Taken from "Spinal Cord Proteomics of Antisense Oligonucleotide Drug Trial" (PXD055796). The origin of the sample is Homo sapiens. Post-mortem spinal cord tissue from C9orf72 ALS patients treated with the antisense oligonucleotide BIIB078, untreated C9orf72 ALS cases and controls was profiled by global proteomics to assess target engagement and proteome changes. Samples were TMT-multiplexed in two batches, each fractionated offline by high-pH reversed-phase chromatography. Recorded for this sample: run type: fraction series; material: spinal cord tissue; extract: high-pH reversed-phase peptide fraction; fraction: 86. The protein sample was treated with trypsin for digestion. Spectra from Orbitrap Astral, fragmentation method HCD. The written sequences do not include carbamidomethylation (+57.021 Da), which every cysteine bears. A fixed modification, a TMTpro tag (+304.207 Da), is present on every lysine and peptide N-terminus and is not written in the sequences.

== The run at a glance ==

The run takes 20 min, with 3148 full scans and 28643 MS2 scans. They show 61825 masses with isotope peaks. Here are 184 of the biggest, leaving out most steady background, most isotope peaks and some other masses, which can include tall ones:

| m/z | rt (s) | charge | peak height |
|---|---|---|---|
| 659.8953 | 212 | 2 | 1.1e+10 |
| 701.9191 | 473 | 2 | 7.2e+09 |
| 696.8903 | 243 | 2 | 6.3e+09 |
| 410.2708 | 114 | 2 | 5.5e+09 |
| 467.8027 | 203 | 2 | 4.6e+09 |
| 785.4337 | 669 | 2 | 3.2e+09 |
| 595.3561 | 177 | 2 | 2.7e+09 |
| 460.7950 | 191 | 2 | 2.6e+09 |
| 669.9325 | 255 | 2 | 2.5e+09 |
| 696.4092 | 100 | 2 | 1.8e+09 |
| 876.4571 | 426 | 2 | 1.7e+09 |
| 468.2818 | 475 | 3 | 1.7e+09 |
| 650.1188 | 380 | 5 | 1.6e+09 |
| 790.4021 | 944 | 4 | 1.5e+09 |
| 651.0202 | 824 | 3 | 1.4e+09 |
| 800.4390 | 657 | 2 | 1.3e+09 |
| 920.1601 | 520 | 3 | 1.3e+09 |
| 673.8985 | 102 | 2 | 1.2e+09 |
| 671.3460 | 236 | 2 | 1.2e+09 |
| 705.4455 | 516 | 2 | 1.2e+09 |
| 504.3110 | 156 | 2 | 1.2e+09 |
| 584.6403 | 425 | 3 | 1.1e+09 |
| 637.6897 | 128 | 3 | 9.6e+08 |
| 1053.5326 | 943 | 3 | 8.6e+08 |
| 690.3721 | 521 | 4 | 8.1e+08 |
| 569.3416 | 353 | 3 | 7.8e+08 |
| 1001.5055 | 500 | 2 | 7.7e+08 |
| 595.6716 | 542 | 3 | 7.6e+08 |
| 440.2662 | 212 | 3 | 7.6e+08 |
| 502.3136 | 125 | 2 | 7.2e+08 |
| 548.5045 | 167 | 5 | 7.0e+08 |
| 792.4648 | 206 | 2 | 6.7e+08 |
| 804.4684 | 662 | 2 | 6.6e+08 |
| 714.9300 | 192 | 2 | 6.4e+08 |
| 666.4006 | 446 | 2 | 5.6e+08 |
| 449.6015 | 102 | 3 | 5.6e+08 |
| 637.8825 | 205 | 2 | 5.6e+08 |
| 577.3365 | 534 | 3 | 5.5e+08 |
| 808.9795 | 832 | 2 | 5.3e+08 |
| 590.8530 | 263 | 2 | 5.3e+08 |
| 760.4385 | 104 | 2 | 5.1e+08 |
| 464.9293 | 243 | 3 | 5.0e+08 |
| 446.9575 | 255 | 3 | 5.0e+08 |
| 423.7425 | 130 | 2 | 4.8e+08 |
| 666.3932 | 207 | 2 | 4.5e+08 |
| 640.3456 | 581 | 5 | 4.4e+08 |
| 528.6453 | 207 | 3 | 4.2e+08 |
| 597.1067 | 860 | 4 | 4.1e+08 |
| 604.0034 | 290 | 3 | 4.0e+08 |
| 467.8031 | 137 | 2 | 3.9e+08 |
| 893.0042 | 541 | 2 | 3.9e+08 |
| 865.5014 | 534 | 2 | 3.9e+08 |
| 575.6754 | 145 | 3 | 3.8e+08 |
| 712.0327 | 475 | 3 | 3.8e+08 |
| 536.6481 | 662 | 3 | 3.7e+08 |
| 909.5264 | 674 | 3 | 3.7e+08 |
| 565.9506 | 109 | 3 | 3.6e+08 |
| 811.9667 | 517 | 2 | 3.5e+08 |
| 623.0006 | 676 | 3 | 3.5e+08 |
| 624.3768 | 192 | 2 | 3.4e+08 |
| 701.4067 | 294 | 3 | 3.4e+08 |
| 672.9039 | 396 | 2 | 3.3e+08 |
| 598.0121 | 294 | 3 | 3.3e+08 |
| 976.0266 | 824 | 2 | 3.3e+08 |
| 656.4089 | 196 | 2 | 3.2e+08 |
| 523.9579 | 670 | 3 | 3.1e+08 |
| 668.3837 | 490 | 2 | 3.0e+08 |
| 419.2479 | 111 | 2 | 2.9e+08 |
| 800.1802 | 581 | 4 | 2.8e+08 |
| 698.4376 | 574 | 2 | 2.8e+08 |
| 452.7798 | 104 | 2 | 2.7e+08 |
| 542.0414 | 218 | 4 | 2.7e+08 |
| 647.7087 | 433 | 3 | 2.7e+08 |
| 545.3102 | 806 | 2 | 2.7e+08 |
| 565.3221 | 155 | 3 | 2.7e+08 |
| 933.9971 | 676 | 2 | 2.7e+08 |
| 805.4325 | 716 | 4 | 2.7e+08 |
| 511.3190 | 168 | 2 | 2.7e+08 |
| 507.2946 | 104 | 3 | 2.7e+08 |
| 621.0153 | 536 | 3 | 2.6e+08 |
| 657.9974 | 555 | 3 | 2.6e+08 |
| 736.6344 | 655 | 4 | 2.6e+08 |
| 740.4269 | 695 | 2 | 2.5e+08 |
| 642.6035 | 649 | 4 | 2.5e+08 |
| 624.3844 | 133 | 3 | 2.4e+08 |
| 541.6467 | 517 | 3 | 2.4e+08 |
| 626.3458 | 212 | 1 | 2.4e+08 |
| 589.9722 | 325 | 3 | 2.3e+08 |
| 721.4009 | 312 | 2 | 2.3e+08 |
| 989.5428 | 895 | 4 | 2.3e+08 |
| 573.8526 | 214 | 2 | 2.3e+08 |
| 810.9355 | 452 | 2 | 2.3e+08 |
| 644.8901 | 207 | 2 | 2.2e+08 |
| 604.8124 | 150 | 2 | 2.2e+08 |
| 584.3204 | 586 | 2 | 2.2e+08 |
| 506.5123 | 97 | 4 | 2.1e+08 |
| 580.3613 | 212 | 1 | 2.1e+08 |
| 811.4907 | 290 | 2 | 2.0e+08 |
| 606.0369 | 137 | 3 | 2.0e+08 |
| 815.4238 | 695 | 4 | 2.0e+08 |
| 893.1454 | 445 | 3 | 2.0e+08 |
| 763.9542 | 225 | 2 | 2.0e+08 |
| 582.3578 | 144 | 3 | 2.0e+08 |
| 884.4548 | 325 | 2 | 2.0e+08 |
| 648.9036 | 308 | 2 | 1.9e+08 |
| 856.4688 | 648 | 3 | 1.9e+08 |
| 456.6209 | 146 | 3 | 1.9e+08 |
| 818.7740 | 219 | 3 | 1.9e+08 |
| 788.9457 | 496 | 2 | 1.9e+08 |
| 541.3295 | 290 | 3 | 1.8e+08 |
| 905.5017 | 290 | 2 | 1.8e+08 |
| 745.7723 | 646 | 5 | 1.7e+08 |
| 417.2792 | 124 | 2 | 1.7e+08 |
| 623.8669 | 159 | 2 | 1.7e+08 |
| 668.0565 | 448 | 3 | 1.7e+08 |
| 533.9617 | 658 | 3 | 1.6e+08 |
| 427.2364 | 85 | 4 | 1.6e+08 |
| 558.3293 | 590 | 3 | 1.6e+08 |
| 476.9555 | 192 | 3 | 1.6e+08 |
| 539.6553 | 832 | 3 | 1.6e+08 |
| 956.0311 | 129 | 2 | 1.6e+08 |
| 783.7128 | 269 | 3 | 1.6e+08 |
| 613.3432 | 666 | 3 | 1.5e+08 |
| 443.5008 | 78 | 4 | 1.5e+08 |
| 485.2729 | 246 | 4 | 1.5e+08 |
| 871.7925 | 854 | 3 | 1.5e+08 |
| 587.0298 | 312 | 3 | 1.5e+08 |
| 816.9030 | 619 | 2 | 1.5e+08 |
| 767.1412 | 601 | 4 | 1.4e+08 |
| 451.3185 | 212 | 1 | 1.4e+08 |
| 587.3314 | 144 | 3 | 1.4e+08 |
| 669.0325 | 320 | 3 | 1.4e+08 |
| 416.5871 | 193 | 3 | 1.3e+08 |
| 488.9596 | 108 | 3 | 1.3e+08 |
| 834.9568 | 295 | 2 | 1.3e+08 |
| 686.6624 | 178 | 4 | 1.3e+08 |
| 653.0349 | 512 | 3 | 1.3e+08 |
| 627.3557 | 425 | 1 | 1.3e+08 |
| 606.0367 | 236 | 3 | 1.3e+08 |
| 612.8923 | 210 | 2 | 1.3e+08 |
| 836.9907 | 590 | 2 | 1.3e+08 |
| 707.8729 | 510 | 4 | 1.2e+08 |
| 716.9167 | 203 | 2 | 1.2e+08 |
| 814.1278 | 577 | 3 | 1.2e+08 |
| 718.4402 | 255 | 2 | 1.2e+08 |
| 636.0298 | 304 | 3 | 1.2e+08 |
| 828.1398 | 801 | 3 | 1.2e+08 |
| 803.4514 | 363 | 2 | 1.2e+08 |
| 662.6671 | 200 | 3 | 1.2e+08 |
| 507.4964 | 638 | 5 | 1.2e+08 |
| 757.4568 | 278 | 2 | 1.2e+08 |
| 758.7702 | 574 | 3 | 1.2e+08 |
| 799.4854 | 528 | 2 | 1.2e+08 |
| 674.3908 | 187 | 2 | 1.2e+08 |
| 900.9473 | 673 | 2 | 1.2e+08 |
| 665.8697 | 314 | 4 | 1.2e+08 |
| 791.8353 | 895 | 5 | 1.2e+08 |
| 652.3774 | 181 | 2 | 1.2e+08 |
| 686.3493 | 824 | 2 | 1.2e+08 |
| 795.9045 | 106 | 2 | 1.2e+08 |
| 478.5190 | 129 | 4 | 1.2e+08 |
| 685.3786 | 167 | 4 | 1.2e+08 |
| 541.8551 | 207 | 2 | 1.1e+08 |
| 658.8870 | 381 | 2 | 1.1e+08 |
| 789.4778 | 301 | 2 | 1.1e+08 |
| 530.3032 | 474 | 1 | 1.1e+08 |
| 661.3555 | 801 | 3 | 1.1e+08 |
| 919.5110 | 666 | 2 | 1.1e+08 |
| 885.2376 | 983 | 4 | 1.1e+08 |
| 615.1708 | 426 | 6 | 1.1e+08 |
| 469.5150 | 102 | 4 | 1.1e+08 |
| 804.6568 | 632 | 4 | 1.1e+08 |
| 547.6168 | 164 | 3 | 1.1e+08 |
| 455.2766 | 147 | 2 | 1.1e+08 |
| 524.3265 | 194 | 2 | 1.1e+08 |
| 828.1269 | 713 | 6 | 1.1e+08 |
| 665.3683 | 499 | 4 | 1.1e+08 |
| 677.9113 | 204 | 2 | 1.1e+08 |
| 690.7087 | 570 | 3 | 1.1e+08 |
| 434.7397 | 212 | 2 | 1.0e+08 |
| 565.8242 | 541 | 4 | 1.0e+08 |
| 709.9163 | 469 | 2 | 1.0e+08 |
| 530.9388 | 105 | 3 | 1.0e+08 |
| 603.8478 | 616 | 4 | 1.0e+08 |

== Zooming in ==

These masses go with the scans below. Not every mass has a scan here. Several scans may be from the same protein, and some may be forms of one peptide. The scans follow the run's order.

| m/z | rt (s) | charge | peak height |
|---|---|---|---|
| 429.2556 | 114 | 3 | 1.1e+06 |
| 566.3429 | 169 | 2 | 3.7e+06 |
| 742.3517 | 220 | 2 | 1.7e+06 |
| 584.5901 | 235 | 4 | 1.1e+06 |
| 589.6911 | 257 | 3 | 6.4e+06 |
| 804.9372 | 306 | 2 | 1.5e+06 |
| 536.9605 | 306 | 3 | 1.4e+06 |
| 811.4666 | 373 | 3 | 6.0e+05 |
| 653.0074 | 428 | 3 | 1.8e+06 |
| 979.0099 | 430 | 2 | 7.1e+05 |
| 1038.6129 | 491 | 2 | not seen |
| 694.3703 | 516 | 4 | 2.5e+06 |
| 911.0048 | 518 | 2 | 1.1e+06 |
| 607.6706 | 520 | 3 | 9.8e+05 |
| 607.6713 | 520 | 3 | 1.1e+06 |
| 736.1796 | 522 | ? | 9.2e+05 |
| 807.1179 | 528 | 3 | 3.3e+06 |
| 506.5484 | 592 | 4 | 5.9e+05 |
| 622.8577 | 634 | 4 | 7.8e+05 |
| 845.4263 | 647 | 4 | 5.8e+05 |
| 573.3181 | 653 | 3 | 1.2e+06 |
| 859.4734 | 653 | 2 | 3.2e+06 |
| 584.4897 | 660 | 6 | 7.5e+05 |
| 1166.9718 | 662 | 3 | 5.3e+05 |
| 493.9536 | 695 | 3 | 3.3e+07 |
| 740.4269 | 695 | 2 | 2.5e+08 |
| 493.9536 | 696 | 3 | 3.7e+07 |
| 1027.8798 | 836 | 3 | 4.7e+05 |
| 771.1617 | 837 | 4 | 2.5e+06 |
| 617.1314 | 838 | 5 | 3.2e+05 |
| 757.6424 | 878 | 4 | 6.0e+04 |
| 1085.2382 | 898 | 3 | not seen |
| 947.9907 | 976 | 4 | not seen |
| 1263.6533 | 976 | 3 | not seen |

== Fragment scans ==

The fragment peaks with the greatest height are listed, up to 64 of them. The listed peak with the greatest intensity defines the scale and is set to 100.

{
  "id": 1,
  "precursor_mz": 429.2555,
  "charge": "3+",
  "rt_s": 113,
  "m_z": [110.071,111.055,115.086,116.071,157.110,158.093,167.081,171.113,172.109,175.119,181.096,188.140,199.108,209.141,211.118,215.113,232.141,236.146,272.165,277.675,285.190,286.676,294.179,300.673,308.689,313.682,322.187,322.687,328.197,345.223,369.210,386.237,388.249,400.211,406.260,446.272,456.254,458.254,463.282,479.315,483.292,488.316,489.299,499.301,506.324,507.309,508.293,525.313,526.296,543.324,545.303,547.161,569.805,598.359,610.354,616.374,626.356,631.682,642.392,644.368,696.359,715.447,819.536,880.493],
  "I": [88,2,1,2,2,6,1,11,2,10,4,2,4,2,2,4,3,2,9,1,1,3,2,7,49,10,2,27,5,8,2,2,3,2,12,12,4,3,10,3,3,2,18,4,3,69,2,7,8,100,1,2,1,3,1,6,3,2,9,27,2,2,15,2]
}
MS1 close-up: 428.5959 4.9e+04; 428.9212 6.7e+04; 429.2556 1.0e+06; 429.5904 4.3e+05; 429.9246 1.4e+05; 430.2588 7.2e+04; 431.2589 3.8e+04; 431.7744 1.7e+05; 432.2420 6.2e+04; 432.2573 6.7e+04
Sequence: TTHVPTLGR
Posterior probability: 0.99
Source protein: Laminin subunit alpha-5 (LAMA5, O15230)
Interpreted peaks: immonium H = 110.071, y1-H2O = 157.110, y1-NH3 = 158.093, int LG = 171.113, y1 = 175.119, int PT-H2O = 181.096, int PT = 199.108, y2-NH3 = 215.113, y2 = 232.141, y5++ = 272.165, b3-H2O++ = 313.682, b3++ = 322.687, y3-NH3 = 328.197, y3 = 345.223, int PTLG = 369.210, b1 = 406.260, y4 = 446.272, a2 = 479.315, b2-H2O = 489.299, b2 = 507.309, y5-H2O = 525.313, y5-NH3 = 526.296, y5 = 543.324, a3 = 616.374, b3-H2O = 626.356, y6 = 642.392, b3 = 644.368, y8 = 880.493

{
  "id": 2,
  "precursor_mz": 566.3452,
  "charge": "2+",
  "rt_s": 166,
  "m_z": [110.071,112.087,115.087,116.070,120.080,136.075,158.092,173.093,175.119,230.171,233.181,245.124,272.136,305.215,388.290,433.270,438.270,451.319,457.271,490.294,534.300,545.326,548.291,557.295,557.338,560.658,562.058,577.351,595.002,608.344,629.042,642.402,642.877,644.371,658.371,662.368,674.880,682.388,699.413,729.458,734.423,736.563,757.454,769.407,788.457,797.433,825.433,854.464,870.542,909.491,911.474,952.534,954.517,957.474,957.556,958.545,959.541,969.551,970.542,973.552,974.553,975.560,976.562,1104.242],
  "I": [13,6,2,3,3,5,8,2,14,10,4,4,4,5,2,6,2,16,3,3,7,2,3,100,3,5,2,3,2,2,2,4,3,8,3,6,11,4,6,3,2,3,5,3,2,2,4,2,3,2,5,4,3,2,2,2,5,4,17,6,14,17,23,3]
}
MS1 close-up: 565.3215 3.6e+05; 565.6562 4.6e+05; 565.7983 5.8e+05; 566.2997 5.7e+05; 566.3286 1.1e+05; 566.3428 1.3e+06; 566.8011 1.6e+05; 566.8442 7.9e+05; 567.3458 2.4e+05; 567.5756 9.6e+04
Sequence: QGPGLLSR
Posterior probability: 0.99
Source protein: Sorting nexin-7 (SNX7, Q9UNH6)
Interpreted peaks: immonium R-NH3 = 112.087, y1-NH3 = 158.092, y1 = 175.119, y2-NH3 = 245.124, intact tag = 305.215, b1 = 433.270, b2 = 490.294, prec-H2O++ = 557.338, y6 = 642.402, b4 = 644.371, y7-NH3 = 682.388, y7 = 699.413, a5 = 729.458, b5 = 757.454, b6 = 870.542, b7 = 957.556

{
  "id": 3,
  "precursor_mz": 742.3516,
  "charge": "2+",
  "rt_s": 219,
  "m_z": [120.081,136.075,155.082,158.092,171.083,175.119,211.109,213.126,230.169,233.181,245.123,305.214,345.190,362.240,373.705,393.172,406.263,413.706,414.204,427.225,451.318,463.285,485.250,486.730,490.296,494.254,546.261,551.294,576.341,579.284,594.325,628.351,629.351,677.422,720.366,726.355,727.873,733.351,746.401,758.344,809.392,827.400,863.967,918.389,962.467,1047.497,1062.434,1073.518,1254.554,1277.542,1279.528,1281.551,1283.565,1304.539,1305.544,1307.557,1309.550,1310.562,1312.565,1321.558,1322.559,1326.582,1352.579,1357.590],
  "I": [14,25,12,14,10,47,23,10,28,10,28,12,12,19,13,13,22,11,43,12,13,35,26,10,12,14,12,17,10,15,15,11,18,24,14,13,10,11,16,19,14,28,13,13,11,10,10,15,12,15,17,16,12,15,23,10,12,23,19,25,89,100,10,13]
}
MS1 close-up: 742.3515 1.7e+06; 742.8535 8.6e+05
Sequence: GGCFTYTMSR
Posterior probability: 0.99
Source protein: Antigen peptide transporter 2 (TAP2, Q03519)
Interpreted peaks: immonium F = 120.081, immonium Y = 136.075, y1-NH3 = 158.092, y1 = 175.119, y2-NH3 = 245.123, intact tag = 305.214, b1 = 362.240, a3 = 551.294, b3 = 579.284, b4 = 726.355, prec-H2O++ = 733.351, y6 = 758.344, b5-H2O = 809.392, b5 = 827.400

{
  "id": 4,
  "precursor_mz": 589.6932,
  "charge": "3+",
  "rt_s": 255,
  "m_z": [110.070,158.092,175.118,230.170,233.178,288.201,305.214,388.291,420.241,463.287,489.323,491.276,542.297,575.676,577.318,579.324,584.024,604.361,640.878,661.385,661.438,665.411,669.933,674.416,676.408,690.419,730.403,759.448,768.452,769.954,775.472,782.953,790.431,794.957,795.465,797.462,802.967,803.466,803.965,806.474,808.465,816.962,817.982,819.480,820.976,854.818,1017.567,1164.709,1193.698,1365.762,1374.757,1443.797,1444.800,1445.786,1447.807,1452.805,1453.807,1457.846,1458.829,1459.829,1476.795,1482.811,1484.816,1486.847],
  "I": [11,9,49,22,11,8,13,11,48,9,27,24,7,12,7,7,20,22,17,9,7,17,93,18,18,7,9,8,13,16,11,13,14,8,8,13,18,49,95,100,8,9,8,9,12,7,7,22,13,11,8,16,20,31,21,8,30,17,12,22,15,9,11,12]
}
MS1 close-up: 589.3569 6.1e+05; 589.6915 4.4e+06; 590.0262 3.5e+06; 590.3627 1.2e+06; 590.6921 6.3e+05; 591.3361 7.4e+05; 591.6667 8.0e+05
Sequence: DAIGEGKVTLR
Posterior probability: 0.99
Source protein: Myelin-oligodendrocyte glycoprotein (MOG, Q16653)
Interpreted peaks: y1-NH3 = 158.092, y1 = 175.118, y2 = 288.201, intact tag = 305.214, b1 = 420.241, a2 = 463.287, y6++ = 489.323, b2 = 491.276, prec-NH3+++ = 584.024, b3 = 604.361, b4 = 661.385, y10-H2O++ = 665.411, y10++ = 674.416, b5 = 790.431

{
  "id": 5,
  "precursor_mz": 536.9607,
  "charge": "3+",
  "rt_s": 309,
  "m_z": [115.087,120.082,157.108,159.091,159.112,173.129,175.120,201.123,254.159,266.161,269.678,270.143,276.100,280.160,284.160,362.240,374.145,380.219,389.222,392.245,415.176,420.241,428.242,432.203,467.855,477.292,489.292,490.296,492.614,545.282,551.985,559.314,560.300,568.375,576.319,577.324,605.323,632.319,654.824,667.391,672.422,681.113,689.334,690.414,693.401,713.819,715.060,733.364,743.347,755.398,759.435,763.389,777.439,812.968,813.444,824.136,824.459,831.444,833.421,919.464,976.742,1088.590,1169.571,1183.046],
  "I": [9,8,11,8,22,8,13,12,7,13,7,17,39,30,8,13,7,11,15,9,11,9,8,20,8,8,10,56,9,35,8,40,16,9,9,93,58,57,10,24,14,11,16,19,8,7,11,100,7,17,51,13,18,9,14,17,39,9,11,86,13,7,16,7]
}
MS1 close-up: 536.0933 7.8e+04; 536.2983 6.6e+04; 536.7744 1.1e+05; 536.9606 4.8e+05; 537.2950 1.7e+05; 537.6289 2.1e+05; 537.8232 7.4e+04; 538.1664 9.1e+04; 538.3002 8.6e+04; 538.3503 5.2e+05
Sequence: GQSISVTSIRPC
Posterior probability: 0.99
Source protein: Complement component C7 (C7, P10643)
Interpreted peaks: int SI-CO = 173.129, int SI = 201.123, int RP = 254.159, y2 = 276.100, b1 = 362.240, y3-NH3 = 415.176, y3 = 432.203, b2 = 490.296, y4 = 545.282, b3-H2O = 559.314, y10++ = 560.300, b3 = 577.324, y5 = 632.319, b10++ = 667.391, b4 = 690.414, y6 = 733.364, b5-H2O = 759.435, b5 = 777.439, y8 = 919.464

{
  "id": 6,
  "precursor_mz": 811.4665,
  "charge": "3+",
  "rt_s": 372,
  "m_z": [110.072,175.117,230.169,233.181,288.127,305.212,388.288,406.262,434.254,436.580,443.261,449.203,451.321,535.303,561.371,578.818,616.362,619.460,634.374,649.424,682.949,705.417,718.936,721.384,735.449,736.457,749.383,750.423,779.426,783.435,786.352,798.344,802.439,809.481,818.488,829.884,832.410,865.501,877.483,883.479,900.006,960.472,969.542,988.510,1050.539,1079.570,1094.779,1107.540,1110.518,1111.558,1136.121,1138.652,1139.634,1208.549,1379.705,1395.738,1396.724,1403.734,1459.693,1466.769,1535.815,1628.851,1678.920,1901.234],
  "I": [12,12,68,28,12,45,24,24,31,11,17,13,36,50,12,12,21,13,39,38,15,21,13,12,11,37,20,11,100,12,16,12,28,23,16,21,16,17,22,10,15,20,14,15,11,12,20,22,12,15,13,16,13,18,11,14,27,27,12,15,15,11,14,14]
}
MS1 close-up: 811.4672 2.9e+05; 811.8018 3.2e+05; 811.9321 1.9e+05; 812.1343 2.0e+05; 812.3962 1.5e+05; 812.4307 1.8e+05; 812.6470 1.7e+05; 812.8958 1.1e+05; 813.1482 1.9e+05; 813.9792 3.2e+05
Sequence: TEVALAKDMESPTK
Posterior probability: 0.99
Source protein: Microtubule-associated protein 4 (MAP4, P27816)
Interpreted peaks: intact tag = 305.212, b1 = 406.262, y1 = 451.321, b2 = 535.303, b3-H2O = 616.362, b3 = 634.374, y3 = 649.424, b4 = 705.417, b8++ = 718.936, y4 = 736.457, b5 = 818.488, y5 = 865.501, b11-H2O++ = 883.479, y11++ = 900.006, y7 = 1111.558, b10-H2O = 1678.920

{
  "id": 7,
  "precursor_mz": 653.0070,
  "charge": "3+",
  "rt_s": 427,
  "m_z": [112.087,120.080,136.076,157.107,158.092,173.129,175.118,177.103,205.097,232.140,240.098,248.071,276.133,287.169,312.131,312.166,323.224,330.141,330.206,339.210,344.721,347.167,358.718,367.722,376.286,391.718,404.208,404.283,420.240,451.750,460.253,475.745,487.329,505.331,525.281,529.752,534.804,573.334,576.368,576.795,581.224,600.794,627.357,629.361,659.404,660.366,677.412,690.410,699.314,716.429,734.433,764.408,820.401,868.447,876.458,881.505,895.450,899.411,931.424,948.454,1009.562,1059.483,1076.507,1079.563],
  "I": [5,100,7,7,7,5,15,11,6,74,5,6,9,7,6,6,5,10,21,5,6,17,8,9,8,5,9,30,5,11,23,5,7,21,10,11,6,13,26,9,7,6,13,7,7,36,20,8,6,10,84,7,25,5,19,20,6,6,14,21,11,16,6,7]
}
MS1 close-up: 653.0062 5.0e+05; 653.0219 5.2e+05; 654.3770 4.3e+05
Sequence: VTATGFQQCSLIDGR
Posterior probability: 0.99
Source protein: Delta and Notch-like epidermal growth factor-related receptor (DNER, Q8NFT8)
Interpreted peaks: immonium R-NH3 = 112.087, immonium F = 120.080, y1-H2O = 157.107, y1-NH3 = 158.092, y1 = 175.118, int GF-CO = 177.103, int GF = 205.097, y2 = 232.140, int CS = 248.071, int FQ = 276.133, y5++ = 287.169, y3-NH3 = 330.141, y3 = 347.167, a1 = 376.286, b1 = 404.283, y4 = 460.253, b2 = 505.331, y9-H2O++ = 529.752, y5 = 573.334, b3 = 576.368, b4-H2O = 659.404, y6 = 660.366, b4 = 677.412, b5-H2O = 716.429, b5 = 734.433, y7 = 820.401, b6 = 881.505, y8-NH3 = 931.424, y8 = 948.454, b7 = 1009.562, y9-NH3 = 1059.483, y9 = 1076.507

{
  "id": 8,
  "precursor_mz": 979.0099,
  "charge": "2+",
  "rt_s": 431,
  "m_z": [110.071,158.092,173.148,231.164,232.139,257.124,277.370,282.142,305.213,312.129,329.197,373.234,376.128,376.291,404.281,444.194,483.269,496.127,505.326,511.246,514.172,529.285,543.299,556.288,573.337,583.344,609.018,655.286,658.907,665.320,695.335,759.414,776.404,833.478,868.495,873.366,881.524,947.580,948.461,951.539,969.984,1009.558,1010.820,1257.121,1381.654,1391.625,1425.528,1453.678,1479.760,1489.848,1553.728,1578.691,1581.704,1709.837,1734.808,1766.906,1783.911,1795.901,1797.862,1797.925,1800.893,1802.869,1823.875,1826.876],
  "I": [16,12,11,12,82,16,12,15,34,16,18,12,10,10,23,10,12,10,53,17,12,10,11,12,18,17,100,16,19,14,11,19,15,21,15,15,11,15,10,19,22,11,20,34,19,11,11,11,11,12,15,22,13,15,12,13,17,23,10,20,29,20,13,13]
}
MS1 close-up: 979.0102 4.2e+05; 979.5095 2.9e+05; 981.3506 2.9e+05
The same neutral mass as scan 7, at another charge and at about the same time. Shared peaks include scan 7's b1, b2, b7, y2, y5 and y8.
Sequence: VTATGFQQCSLIDGR
Posterior probability: 0.90
Source protein: Delta and Notch-like epidermal growth factor-related receptor (DNER, Q8NFT8)
Interpreted peaks: y1-NH3 = 158.092, y2 = 232.139, intact tag = 305.213, int QCS = 376.128, a1 = 376.291, b1 = 404.281, b2 = 505.326, y5 = 573.337, y8 = 948.461, b7 = 1009.558, y12 = 1381.654, b11-H2O = 1479.760, y14 = 1553.728

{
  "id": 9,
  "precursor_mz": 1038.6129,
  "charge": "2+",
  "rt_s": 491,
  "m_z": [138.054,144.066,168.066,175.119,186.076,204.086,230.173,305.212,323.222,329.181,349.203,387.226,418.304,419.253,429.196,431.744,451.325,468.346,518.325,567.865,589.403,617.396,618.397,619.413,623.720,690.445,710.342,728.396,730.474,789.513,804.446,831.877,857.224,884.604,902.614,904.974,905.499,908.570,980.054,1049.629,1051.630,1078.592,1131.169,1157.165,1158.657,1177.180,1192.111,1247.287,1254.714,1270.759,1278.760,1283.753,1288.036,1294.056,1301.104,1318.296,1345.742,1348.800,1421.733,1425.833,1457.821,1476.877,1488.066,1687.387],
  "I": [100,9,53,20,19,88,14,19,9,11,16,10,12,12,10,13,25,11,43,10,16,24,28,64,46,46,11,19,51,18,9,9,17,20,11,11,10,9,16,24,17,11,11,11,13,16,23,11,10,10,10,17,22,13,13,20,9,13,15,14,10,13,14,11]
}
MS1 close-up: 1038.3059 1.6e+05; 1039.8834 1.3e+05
Sequence: NVVLPTETEVAPAK
Posterior probability: 0.99
Source protein: Microtubule-associated protein 4 (MAP4, P27816)
Interpreted peaks: intact tag = 305.212, b1 = 419.253, int PTET = 429.196, y1 = 451.325, b2 = 518.325, a3 = 589.403, b3 = 617.396, y3 = 619.413, y4 = 690.445, b4 = 730.474, y5 = 789.513, b8 = 1158.657, b11 = 1457.821

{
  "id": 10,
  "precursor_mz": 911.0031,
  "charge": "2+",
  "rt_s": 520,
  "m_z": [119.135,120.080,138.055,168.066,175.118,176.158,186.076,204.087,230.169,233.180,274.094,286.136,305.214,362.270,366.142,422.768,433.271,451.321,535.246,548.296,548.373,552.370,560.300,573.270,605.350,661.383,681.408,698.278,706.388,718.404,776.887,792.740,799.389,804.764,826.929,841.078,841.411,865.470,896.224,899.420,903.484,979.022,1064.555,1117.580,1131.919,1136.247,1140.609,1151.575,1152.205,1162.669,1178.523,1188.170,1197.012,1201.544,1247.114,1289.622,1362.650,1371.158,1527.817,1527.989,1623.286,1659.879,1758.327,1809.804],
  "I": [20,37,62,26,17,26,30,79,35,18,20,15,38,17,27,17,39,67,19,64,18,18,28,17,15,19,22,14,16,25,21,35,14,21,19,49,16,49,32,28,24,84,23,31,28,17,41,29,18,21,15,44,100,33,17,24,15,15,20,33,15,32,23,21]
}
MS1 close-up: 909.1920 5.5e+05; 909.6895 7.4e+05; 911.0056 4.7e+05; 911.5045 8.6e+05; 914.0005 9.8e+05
Sequence: QDLGFFQETK
Posterior probability: 0.99
Source protein: Antigen peptide transporter 2 (TAP2, Q03519)
Interpreted peaks: immonium F = 120.080, int DLG = 286.136, intact tag = 305.214, b1 = 433.271, y1 = 451.321, b2 = 548.296, y2 = 552.370, b3 = 661.383, y3 = 681.408, b4 = 718.404, b5 = 865.470, b7 = 1140.609

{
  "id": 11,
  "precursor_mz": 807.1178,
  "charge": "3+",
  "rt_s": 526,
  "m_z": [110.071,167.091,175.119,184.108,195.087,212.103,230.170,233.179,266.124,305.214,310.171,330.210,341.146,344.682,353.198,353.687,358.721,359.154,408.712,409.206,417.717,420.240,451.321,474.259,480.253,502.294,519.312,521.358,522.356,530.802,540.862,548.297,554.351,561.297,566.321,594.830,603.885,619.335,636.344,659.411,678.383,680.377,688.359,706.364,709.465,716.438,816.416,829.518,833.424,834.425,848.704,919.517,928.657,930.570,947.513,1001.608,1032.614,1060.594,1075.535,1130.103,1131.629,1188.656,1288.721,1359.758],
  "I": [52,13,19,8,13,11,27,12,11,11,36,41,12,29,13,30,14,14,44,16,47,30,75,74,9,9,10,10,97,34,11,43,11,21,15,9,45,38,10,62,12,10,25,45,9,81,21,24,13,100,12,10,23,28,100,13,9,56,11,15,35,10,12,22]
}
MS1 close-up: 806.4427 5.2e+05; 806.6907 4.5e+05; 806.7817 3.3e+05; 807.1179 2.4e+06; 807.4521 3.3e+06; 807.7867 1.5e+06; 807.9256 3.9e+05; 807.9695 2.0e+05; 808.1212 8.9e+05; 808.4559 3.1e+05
Sequence: DQASQLLAGTEATLGHAK
Posterior probability: 0.99
Source protein: Laminin subunit alpha-5 (LAMA5, O15230)
Interpreted peaks: immonium H = 110.071, int GH-CO = 167.091, int GH = 195.087, int GHA = 266.124, intact tag = 305.214, y3++ = 330.210, y4++ = 358.721, int AGTE = 359.154, b1 = 420.240, y1 = 451.321, y2 = 522.356, b2 = 548.297, b3 = 619.335, y10-NH3++ = 636.344, y3 = 659.411, y11++ = 680.377, b4-H2O = 688.359, b4 = 706.364, y4 = 716.438, b5-H2O = 816.416, y5 = 829.518, b5 = 834.425, a6 = 919.517, y6 = 930.570, b6 = 947.513, y7 = 1001.608, b7 = 1060.594, b8 = 1131.629, b9 = 1188.656, y10 = 1288.721, y11 = 1359.758

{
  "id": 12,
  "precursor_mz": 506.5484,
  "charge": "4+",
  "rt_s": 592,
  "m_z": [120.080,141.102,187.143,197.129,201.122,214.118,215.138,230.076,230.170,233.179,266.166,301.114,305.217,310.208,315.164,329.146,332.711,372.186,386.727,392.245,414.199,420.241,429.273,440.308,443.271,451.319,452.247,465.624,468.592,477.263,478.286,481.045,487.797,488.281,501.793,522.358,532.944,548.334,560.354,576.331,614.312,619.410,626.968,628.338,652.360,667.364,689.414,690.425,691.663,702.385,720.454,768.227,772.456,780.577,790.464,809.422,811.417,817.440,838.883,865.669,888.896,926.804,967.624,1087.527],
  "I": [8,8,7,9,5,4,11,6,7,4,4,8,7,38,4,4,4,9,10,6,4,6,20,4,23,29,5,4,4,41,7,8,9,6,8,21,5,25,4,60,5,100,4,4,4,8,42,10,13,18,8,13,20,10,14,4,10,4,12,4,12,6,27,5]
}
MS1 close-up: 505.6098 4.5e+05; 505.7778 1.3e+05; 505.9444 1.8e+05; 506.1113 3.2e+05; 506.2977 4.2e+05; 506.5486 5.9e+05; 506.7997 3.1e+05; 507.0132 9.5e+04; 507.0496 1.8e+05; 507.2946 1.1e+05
Sequence: DGVLTLAN(deam)NVTPAK isolated at M+1
Posterior probability: 0.45
Other candidates: DGVLTLANN(deam)VTPAK isolated at M+1, probability 0.45
Source protein: Microtubule-associated protein 4 (MAP4, P27816)
Interpreted peaks for the first candidate: int LT-CO = 187.143, int LT-H2O = 197.129, int VT = 201.122, int NV = 214.118, int LT = 215.138, int N(deam)N = 230.076, int AN(deam)N = 301.114, y3++ = 310.208, int NVT = 315.164, int N(deam)NV = 329.146, a1 = 392.245, int LAN(deam)N = 414.199, b1 = 420.241, y1 = 451.319, b2 = 477.263, prec-H2O++++ = 501.793, y2 = 522.358, a3 = 548.334, b3 = 576.331, y3 = 619.410, b4 = 689.414, y4 = 720.454, b5-H2O = 772.456, b5 = 790.464

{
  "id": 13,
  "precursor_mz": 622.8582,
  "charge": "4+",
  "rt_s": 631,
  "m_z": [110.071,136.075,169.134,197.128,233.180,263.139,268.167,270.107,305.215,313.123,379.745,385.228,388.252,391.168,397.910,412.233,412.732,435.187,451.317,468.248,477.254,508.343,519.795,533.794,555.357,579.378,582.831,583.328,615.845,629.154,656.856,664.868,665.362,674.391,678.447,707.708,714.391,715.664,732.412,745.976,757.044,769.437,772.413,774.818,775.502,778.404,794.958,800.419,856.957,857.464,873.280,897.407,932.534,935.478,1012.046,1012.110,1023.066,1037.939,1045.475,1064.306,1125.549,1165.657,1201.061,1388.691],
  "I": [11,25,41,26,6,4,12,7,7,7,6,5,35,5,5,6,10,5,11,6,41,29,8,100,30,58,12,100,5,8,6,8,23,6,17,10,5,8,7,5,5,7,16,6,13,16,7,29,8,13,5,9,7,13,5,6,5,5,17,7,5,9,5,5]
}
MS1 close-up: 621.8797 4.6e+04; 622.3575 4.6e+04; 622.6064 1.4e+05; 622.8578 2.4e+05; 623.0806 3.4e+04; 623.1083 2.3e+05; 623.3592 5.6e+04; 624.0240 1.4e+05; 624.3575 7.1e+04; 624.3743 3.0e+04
Sequence: LHPGDELVYVDGIPVAGK isolated at M+1
Posterior probability: 0.99
Source protein: Membrane-associated guanylate kinase, WW and PDZ domain-containing protein 2 (MAGI2, Q86UL8)
Interpreted peaks: immonium H = 110.071, immonium Y = 136.075, int PV-CO = 169.134, int PV = 197.128, int VY = 263.139, int GIP = 268.167, int PGD = 270.107, intact tag = 305.215, y5-NH3++ = 379.745, y5++ = 388.252, b5++ = 412.732, int YVDG = 435.187, y1 = 451.317, b6-H2O++ = 468.248, b6++ = 477.254, y2 = 508.343, b7++ = 533.794, b2 = 555.357, y3 = 579.378, b8++ = 583.328, b9++ = 664.868, y4 = 678.447, b10++ = 714.391, y5 = 775.502, b12++ = 800.419, b13++ = 856.957, b13++ isotope = 857.464, b6-H2O = 935.478, b8 = 1165.657

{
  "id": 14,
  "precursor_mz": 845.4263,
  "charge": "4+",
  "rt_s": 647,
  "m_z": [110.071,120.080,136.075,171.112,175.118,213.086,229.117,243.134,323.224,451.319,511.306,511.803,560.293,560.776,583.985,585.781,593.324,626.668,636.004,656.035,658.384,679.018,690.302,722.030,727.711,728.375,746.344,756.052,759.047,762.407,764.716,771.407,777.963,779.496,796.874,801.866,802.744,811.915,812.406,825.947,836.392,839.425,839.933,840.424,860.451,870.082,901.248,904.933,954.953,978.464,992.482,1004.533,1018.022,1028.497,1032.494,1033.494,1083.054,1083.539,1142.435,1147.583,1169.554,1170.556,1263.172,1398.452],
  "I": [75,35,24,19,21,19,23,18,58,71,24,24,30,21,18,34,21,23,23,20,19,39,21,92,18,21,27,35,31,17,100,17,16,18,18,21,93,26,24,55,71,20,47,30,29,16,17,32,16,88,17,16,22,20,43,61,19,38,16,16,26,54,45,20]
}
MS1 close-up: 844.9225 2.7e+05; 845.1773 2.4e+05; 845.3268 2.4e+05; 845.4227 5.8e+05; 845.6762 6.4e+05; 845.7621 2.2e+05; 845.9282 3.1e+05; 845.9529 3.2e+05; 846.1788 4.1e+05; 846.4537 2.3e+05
Sequence: ANICSLDFHPYGEFVASGSQDTNIK
Posterior probability: 0.90
Source protein: Katanin p80 WD40 repeat-containing subunit B1 (KATNB1, Q9BVA0)
Interpreted peaks: immonium H = 110.071, immonium F = 120.080, immonium Y = 136.075, y1 = 451.319, y6++ = 511.803, y4 = 779.496, b11++ = 811.915, b12++ = 840.424, b13++ = 904.933, b14++ = 978.464, b19-NH3++ = 1170.556

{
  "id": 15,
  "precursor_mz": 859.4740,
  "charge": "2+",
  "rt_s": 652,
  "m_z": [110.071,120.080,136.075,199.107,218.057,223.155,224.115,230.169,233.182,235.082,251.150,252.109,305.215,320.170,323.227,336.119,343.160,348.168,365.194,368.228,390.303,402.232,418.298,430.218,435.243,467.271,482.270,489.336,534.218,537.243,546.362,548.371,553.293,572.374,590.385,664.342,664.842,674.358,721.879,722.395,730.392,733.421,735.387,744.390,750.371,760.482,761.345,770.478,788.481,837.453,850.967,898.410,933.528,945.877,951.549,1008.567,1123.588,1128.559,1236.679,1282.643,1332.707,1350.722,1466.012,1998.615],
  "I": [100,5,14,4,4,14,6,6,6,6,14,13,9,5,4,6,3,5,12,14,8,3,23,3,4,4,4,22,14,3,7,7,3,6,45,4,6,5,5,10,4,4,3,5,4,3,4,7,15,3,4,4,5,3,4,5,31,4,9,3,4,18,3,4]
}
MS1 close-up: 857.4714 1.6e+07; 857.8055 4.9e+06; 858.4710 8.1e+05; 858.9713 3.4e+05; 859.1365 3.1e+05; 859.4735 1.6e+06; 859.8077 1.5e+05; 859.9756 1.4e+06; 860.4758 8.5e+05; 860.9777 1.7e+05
Sequence: LATPTYGDLNHLV
Posterior probability: 0.99
Source protein: Tubulin beta-3 chain (TUBB3, Q13509)
Interpreted peaks: immonium H = 110.071, immonium Y = 136.075, int TP = 199.107, int HL-CO = 223.155, int NH-CO = 224.115, int HL = 251.150, int NH = 252.109, intact tag = 305.215, int YGD = 336.119, int DLN = 343.160, int LNH = 365.194, y3 = 368.228, a1 = 390.303, b1 = 418.298, y4 = 482.270, b2 = 489.336, int PTYGD = 534.218, b3-H2O = 572.374, b3 = 590.385, b11-H2O++ = 735.387, b11++ = 744.390, y7-NH3 = 750.371, b5-H2O = 770.478, b5 = 788.481, prec-NH3++ = 850.967, b6-H2O = 933.528, b6 = 951.549, b7 = 1008.567, b8 = 1123.588, y10 = 1128.559, b9 = 1236.679, y12-H2O = 1282.643, b10-H2O = 1332.707, b10 = 1350.722

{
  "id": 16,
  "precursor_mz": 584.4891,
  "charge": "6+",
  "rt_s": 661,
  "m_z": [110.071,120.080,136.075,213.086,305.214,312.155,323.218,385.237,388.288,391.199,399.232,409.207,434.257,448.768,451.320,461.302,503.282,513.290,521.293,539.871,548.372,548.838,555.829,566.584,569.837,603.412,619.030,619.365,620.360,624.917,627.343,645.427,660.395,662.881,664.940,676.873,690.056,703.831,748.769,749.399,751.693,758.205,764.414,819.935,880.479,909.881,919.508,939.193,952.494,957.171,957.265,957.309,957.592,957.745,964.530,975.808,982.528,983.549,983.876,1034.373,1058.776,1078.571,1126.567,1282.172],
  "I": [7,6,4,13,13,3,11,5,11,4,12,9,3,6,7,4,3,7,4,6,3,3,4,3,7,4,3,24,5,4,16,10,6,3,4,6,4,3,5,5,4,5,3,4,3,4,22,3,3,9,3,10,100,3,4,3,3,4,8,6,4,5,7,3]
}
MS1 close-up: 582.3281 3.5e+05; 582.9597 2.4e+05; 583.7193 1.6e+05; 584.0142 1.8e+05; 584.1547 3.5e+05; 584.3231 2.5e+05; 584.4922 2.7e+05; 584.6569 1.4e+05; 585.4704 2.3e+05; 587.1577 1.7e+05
Sequence: ESVELPLTHPEYYEEMGIKPPK isolated at M+3
Posterior probability: 0.85
Source protein: 26S proteasome regulatory subunit 4 (PSMC1, P62191)
Interpreted peaks: immonium H = 110.071, immonium Y = 136.075, intact tag = 305.214, y3++ = 323.218, b1 = 434.257, y1 = 451.320, b2-H2O = 503.282, b2 = 521.293, y2 = 548.372, b3 = 620.360, y3 = 645.427, b4 = 749.399

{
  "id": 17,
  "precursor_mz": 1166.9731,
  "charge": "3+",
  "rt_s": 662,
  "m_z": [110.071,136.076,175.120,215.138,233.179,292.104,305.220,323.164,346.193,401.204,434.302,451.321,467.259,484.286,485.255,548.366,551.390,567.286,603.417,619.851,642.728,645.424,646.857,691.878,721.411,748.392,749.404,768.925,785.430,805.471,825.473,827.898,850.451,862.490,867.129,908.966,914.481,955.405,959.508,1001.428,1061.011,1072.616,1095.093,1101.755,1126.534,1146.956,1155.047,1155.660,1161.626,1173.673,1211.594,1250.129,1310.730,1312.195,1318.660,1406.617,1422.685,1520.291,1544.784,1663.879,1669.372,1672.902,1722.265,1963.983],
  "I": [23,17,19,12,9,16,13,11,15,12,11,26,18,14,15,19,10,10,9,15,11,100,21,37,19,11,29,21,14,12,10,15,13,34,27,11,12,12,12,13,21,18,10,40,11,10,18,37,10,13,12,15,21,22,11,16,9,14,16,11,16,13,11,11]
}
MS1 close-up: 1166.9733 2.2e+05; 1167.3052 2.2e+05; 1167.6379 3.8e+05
Sequence: ESVELPLTHPEYYEEMGIKPPK
Posterior probability: 0.99
Source protein: 26S proteasome regulatory subunit 4 (PSMC1, P62191)
Interpreted peaks: immonium H = 110.071, immonium Y = 136.076, int LT = 215.138, y1-NH3 = 434.302, y1 = 451.321, y2 = 548.366, int GIK = 603.417, y3 = 645.424, b9-H2O++ = 646.857, b4 = 749.404, b11++ = 768.925, b12++ = 850.451, b5 = 862.490, b15++ = 1061.011, b7 = 1072.616, y13++ = 1095.093, b16++ = 1126.534, b17++ = 1155.047, b8-H2O = 1155.660, b8 = 1173.673, b18++ = 1211.594, b9 = 1310.730

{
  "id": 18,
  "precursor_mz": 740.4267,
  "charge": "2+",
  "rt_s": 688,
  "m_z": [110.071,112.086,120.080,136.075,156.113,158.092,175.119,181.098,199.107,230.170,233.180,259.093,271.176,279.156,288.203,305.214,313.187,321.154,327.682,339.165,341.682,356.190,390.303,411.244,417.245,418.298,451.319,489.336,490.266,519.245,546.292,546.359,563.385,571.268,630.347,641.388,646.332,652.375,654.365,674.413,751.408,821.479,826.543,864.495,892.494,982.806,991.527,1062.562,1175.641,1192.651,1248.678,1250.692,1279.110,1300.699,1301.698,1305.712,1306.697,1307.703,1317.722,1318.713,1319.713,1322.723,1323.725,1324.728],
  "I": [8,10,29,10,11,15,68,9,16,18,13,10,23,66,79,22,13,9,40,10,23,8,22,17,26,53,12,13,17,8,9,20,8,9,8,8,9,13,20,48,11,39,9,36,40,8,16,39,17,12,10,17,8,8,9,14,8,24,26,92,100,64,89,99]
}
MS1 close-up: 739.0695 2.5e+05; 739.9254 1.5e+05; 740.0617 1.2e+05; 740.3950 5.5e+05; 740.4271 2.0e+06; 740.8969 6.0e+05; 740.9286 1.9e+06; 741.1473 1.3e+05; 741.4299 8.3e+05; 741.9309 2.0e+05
Sequence: LAGQFLEELR
Posterior probability: 0.99
Source protein: Myelin-oligodendrocyte glycoprotein (MOG, Q16653)
Interpreted peaks: immonium R-NH3 = 112.086, immonium F = 120.080, y1-NH3 = 158.092, y1 = 175.119, y2-NH3 = 271.176, y2 = 288.203, intact tag = 305.214, a1 = 390.303, y3 = 417.245, b1 = 418.298, b2 = 489.336, int FLEE = 519.245, y4 = 546.292, b3 = 546.359, b4 = 674.413, b5 = 821.479, y8 = 991.527, y9 = 1062.562, b8-NH3 = 1175.641, b8 = 1192.651

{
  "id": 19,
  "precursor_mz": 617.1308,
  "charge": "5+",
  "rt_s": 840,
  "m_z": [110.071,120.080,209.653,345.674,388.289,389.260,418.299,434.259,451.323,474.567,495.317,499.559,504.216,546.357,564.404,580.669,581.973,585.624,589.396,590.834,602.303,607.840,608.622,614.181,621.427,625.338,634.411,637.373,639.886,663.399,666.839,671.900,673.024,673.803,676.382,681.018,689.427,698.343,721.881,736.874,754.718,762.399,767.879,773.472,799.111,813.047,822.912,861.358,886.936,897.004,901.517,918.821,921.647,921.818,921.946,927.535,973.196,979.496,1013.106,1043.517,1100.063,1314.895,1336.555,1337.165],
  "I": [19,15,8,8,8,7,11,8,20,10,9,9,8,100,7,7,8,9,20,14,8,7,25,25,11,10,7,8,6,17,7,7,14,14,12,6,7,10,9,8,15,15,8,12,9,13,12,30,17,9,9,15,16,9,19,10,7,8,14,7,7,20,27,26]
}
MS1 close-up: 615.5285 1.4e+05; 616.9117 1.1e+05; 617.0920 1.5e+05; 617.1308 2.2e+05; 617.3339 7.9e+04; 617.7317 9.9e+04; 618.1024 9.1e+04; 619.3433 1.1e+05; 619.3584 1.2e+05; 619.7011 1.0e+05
Sequence: EIEMASEERPPAQALEIMMGLK
Posterior probability: 0.90
Source protein: Microtubule-associated protein 4 (MAP4, P27816)
Interpreted peaks: b1 = 434.259, y1 = 451.323, y2 = 564.404, y3 = 621.427, b3 = 676.382, b12++ = 822.912, b13++ = 886.936, b16++ = 1043.517, b17++ = 1100.063

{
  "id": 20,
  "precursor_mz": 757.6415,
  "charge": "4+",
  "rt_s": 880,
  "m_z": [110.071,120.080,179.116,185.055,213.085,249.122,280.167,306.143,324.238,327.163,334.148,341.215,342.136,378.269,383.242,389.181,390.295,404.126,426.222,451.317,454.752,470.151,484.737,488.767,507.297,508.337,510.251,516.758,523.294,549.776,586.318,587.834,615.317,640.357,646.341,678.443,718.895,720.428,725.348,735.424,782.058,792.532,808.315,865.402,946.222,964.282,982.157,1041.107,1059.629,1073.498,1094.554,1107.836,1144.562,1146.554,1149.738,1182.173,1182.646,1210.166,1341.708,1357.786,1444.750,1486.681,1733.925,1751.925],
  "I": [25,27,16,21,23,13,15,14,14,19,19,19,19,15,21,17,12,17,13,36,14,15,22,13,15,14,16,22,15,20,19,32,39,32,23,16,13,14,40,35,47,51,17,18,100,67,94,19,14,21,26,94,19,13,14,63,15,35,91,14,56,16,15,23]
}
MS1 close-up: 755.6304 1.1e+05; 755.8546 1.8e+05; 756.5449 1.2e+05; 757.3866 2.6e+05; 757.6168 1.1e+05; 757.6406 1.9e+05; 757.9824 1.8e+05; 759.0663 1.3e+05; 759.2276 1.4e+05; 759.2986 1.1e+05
Sequence: SNM(ox)GFGFTIIGGDEPDEFLQVK isolated at M+2
Posterior probability: 0.30
Other candidates: SNMGFGFTIIGGDEP(ox)DEFLQVK isolated at M+2, probability 0.05
Too few site-determining ions to place the modification firmly.
Source protein: Membrane-associated guanylate kinase, WW and PDZ domain-containing protein 2 (MAGI2, Q86UL8), if the peptide is right
Interpreted peaks for the first candidate: immonium F = 120.080, y1 = 451.317, y8++ = 640.357, y3 = 678.443, b8-H2O = 1144.562, y7 = 1182.646, y13-NH3 = 1733.925

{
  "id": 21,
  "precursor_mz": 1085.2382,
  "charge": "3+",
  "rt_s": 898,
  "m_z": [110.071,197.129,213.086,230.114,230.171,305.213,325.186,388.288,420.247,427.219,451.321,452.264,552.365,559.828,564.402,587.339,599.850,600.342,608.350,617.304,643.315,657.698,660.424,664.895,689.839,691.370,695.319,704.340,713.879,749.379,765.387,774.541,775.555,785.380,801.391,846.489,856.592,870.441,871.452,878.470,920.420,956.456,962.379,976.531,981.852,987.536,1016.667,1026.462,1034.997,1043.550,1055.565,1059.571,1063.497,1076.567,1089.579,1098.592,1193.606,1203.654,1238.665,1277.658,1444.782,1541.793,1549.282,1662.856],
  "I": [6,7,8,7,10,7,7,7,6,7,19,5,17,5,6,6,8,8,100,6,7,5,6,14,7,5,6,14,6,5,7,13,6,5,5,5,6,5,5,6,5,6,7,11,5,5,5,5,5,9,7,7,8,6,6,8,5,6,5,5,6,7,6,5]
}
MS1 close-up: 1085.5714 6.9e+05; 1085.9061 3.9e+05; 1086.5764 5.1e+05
Sequence: YDAMALGNHEFDNGVEGLIEPLLK
Posterior probability: 0.90
Source protein: 5'-nucleotidase (NT5E, P21589)
Interpreted peaks: immonium H = 110.071, intact tag = 305.213, y1 = 451.321, y2 = 564.402, b10-NH3++ = 695.319, y4 = 774.541, b4 = 785.380, b14++ = 920.420, y6 = 1016.667

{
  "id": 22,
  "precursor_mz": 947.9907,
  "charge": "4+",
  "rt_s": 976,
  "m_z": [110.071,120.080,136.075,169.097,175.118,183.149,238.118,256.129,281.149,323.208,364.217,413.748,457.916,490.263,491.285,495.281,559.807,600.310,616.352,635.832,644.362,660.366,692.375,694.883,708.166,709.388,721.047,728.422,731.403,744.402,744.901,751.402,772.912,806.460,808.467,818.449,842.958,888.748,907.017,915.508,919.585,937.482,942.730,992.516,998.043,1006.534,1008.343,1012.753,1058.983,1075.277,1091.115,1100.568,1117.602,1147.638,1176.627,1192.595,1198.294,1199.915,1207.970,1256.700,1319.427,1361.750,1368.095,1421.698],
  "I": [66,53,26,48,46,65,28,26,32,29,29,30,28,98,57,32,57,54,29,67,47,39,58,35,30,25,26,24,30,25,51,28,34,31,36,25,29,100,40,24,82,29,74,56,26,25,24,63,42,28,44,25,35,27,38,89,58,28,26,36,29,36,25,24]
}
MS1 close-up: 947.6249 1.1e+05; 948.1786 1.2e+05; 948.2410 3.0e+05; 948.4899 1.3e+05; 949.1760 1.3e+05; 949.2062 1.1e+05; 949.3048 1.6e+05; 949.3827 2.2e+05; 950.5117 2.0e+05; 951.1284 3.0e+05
Sequence: VHWVYQLGEAGPAVLSIDEDIGEQFAAVSLDR
Posterior probability: 0.90
Source protein: Laminin subunit alpha-5 (LAMA5, O15230)
Interpreted peaks: immonium H = 110.071, immonium F = 120.080, immonium Y = 136.075, y1 = 175.118, b3++ = 364.217, b4++ = 413.748, y4 = 490.263, b5++ = 495.281, b8++ = 644.362, y6 = 660.366, y7 = 731.403, b10++ = 744.402, b11++ = 772.912, b16-NH3++ = 998.043, y9 = 1006.534, b6 = 1117.602, y11 = 1192.595

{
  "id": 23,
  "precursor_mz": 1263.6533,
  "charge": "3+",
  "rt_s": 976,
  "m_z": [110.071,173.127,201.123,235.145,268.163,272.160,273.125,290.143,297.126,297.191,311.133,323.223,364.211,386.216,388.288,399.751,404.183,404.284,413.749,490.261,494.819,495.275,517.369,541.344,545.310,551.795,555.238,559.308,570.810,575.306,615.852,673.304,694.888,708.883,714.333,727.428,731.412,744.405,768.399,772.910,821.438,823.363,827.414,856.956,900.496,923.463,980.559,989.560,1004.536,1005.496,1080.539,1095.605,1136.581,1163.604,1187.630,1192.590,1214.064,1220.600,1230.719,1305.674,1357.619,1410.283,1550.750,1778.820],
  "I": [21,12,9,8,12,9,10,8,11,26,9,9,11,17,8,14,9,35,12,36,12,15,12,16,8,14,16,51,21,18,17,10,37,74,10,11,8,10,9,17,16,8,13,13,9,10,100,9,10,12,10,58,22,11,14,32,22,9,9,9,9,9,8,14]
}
The same neutral mass as scan 22, at another charge and at about the same time. Recurring here: that scan's b3++, b4++, b5++, b10++, b11++, y4, y7 and y11.
Sequence: VHWVYQLGEAGPAVLSIDEDIGEQFAAVSLDR
Posterior probability: 0.99
Source protein: Laminin subunit alpha-5 (LAMA5, O15230)
Interpreted peaks: immonium H = 110.071, int PAV = 268.163, y2 = 290.143, b3++ = 364.211, b1 = 404.284, b4++ = 413.749, y4 = 490.261, b5++ = 495.275, b2 = 541.344, b6++ = 559.308, b7++ = 615.852, b9++ = 708.883, b3 = 727.428, y7 = 731.412, b10++ = 744.405, b11++ = 772.910, b12++ = 821.438, b13++ = 856.956, b5 = 989.560, y11 = 1192.590, b7 = 1230.719, y12 = 1305.674

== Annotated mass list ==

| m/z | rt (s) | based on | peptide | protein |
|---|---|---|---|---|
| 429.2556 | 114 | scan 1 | TTHVPTLGR | LAMA5 |
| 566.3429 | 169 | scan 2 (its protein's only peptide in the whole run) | QGPGLLSR | SNX7 (rests on one peptide) |
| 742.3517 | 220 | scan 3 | GGCFTYTMSR | TAP2 |
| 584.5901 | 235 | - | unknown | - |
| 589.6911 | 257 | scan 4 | DAIGEGKVTLR | MOG |
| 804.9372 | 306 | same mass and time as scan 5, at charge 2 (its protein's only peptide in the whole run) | GQSISVTSIRPC | C7 (rests on one peptide) |
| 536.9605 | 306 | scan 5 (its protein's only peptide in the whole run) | GQSISVTSIRPC | C7 (rests on one peptide) |
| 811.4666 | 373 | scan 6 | TEVALAKDMESPTK | MAP4 |
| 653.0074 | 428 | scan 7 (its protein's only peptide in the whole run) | VTATGFQQCSLIDGR | DNER (rests on one peptide) |
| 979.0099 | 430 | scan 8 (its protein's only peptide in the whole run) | VTATGFQQCSLIDGR | DNER (rests on one peptide) |
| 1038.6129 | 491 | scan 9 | NVVLPTETEVAPAK | MAP4 |
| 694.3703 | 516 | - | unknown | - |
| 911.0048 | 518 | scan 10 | QDLGFFQETK | TAP2 |
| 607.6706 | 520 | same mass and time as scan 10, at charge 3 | QDLGFFQETK | TAP2 |
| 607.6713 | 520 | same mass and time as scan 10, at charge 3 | QDLGFFQETK | TAP2 |
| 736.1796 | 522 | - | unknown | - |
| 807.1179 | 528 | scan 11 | DQASQLLAGTEATLGHAK | LAMA5 |
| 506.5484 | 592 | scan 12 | DGVLTLAN(deam)NVTPAK isolated at M+1 (uncertain) | MAP4 |
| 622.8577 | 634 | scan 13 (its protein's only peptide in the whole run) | LHPGDELVYVDGIPVAGK isolated at M+1 | MAGI2 (rests on one peptide) |
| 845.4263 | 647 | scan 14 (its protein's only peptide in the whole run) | ANICSLDFHPYGEFVASGSQDTNIK | KATNB1 (rests on one peptide) |
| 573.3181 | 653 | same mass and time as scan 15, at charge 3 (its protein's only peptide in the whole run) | LATPTYGDLNHLV | TUBB3 (rests on one peptide) |
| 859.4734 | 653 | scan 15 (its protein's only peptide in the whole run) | LATPTYGDLNHLV | TUBB3 (rests on one peptide) |
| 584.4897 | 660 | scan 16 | ESVELPLTHPEYYEEMGIKPPK isolated at M+3 | PSMC1 |
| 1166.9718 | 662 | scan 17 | ESVELPLTHPEYYEEMGIKPPK | PSMC1 |
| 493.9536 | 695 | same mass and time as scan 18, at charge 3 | LAGQFLEELR | MOG |
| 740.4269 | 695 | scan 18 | LAGQFLEELR | MOG |
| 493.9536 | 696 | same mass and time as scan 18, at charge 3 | LAGQFLEELR | MOG |
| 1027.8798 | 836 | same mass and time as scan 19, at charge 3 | EIEMASEERPPAQALEIMMGLK | MAP4 |
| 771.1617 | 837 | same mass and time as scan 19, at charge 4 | EIEMASEERPPAQALEIMMGLK | MAP4 |
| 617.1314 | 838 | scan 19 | EIEMASEERPPAQALEIMMGLK | MAP4 |
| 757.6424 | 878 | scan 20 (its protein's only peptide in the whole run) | SNM(ox)GFGFTIIGGDEPDEFLQVK isolated at M+2 (only a guess) | MAGI2, if the peptide is right (rests on one peptide) |
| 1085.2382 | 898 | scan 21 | YDAMALGNHEFDNGVEGLIEPLLK | NT5E |
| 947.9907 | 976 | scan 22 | VHWVYQLGEAGPAVLSIDEDIGEQFAAVSLDR | LAMA5 |
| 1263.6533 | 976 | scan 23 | VHWVYQLGEAGPAVLSIDEDIGEQFAAVSLDR | LAMA5 |

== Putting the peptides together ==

- Scans 1, 11, 22 and 23: 3 peptides of Laminin subunit alpha-5 (LAMA5, O15230). These scans cover residues 1290-1298, 2259-2276 and 2804-2835 of its 3695 residues.
- Scans 3 and 10: 2 peptides of Antigen peptide transporter 2 (TAP2, Q03519). These scans cover residues 211-220 and 236-245 of its 686 residues.
- Scans 4 and 18: 2 peptides of Myelin-oligodendrocyte glycoprotein (MOG, Q16653). These scans cover residues 103-113 and 235-244 of its 247 residues.
- Scans 6, 9, 12 and 19: 4 peptides of Microtubule-associated protein 4 (MAP4, P27816). These scans cover residues 225-246, 270-283, 333-346 and 561-574 of its 1152 residues.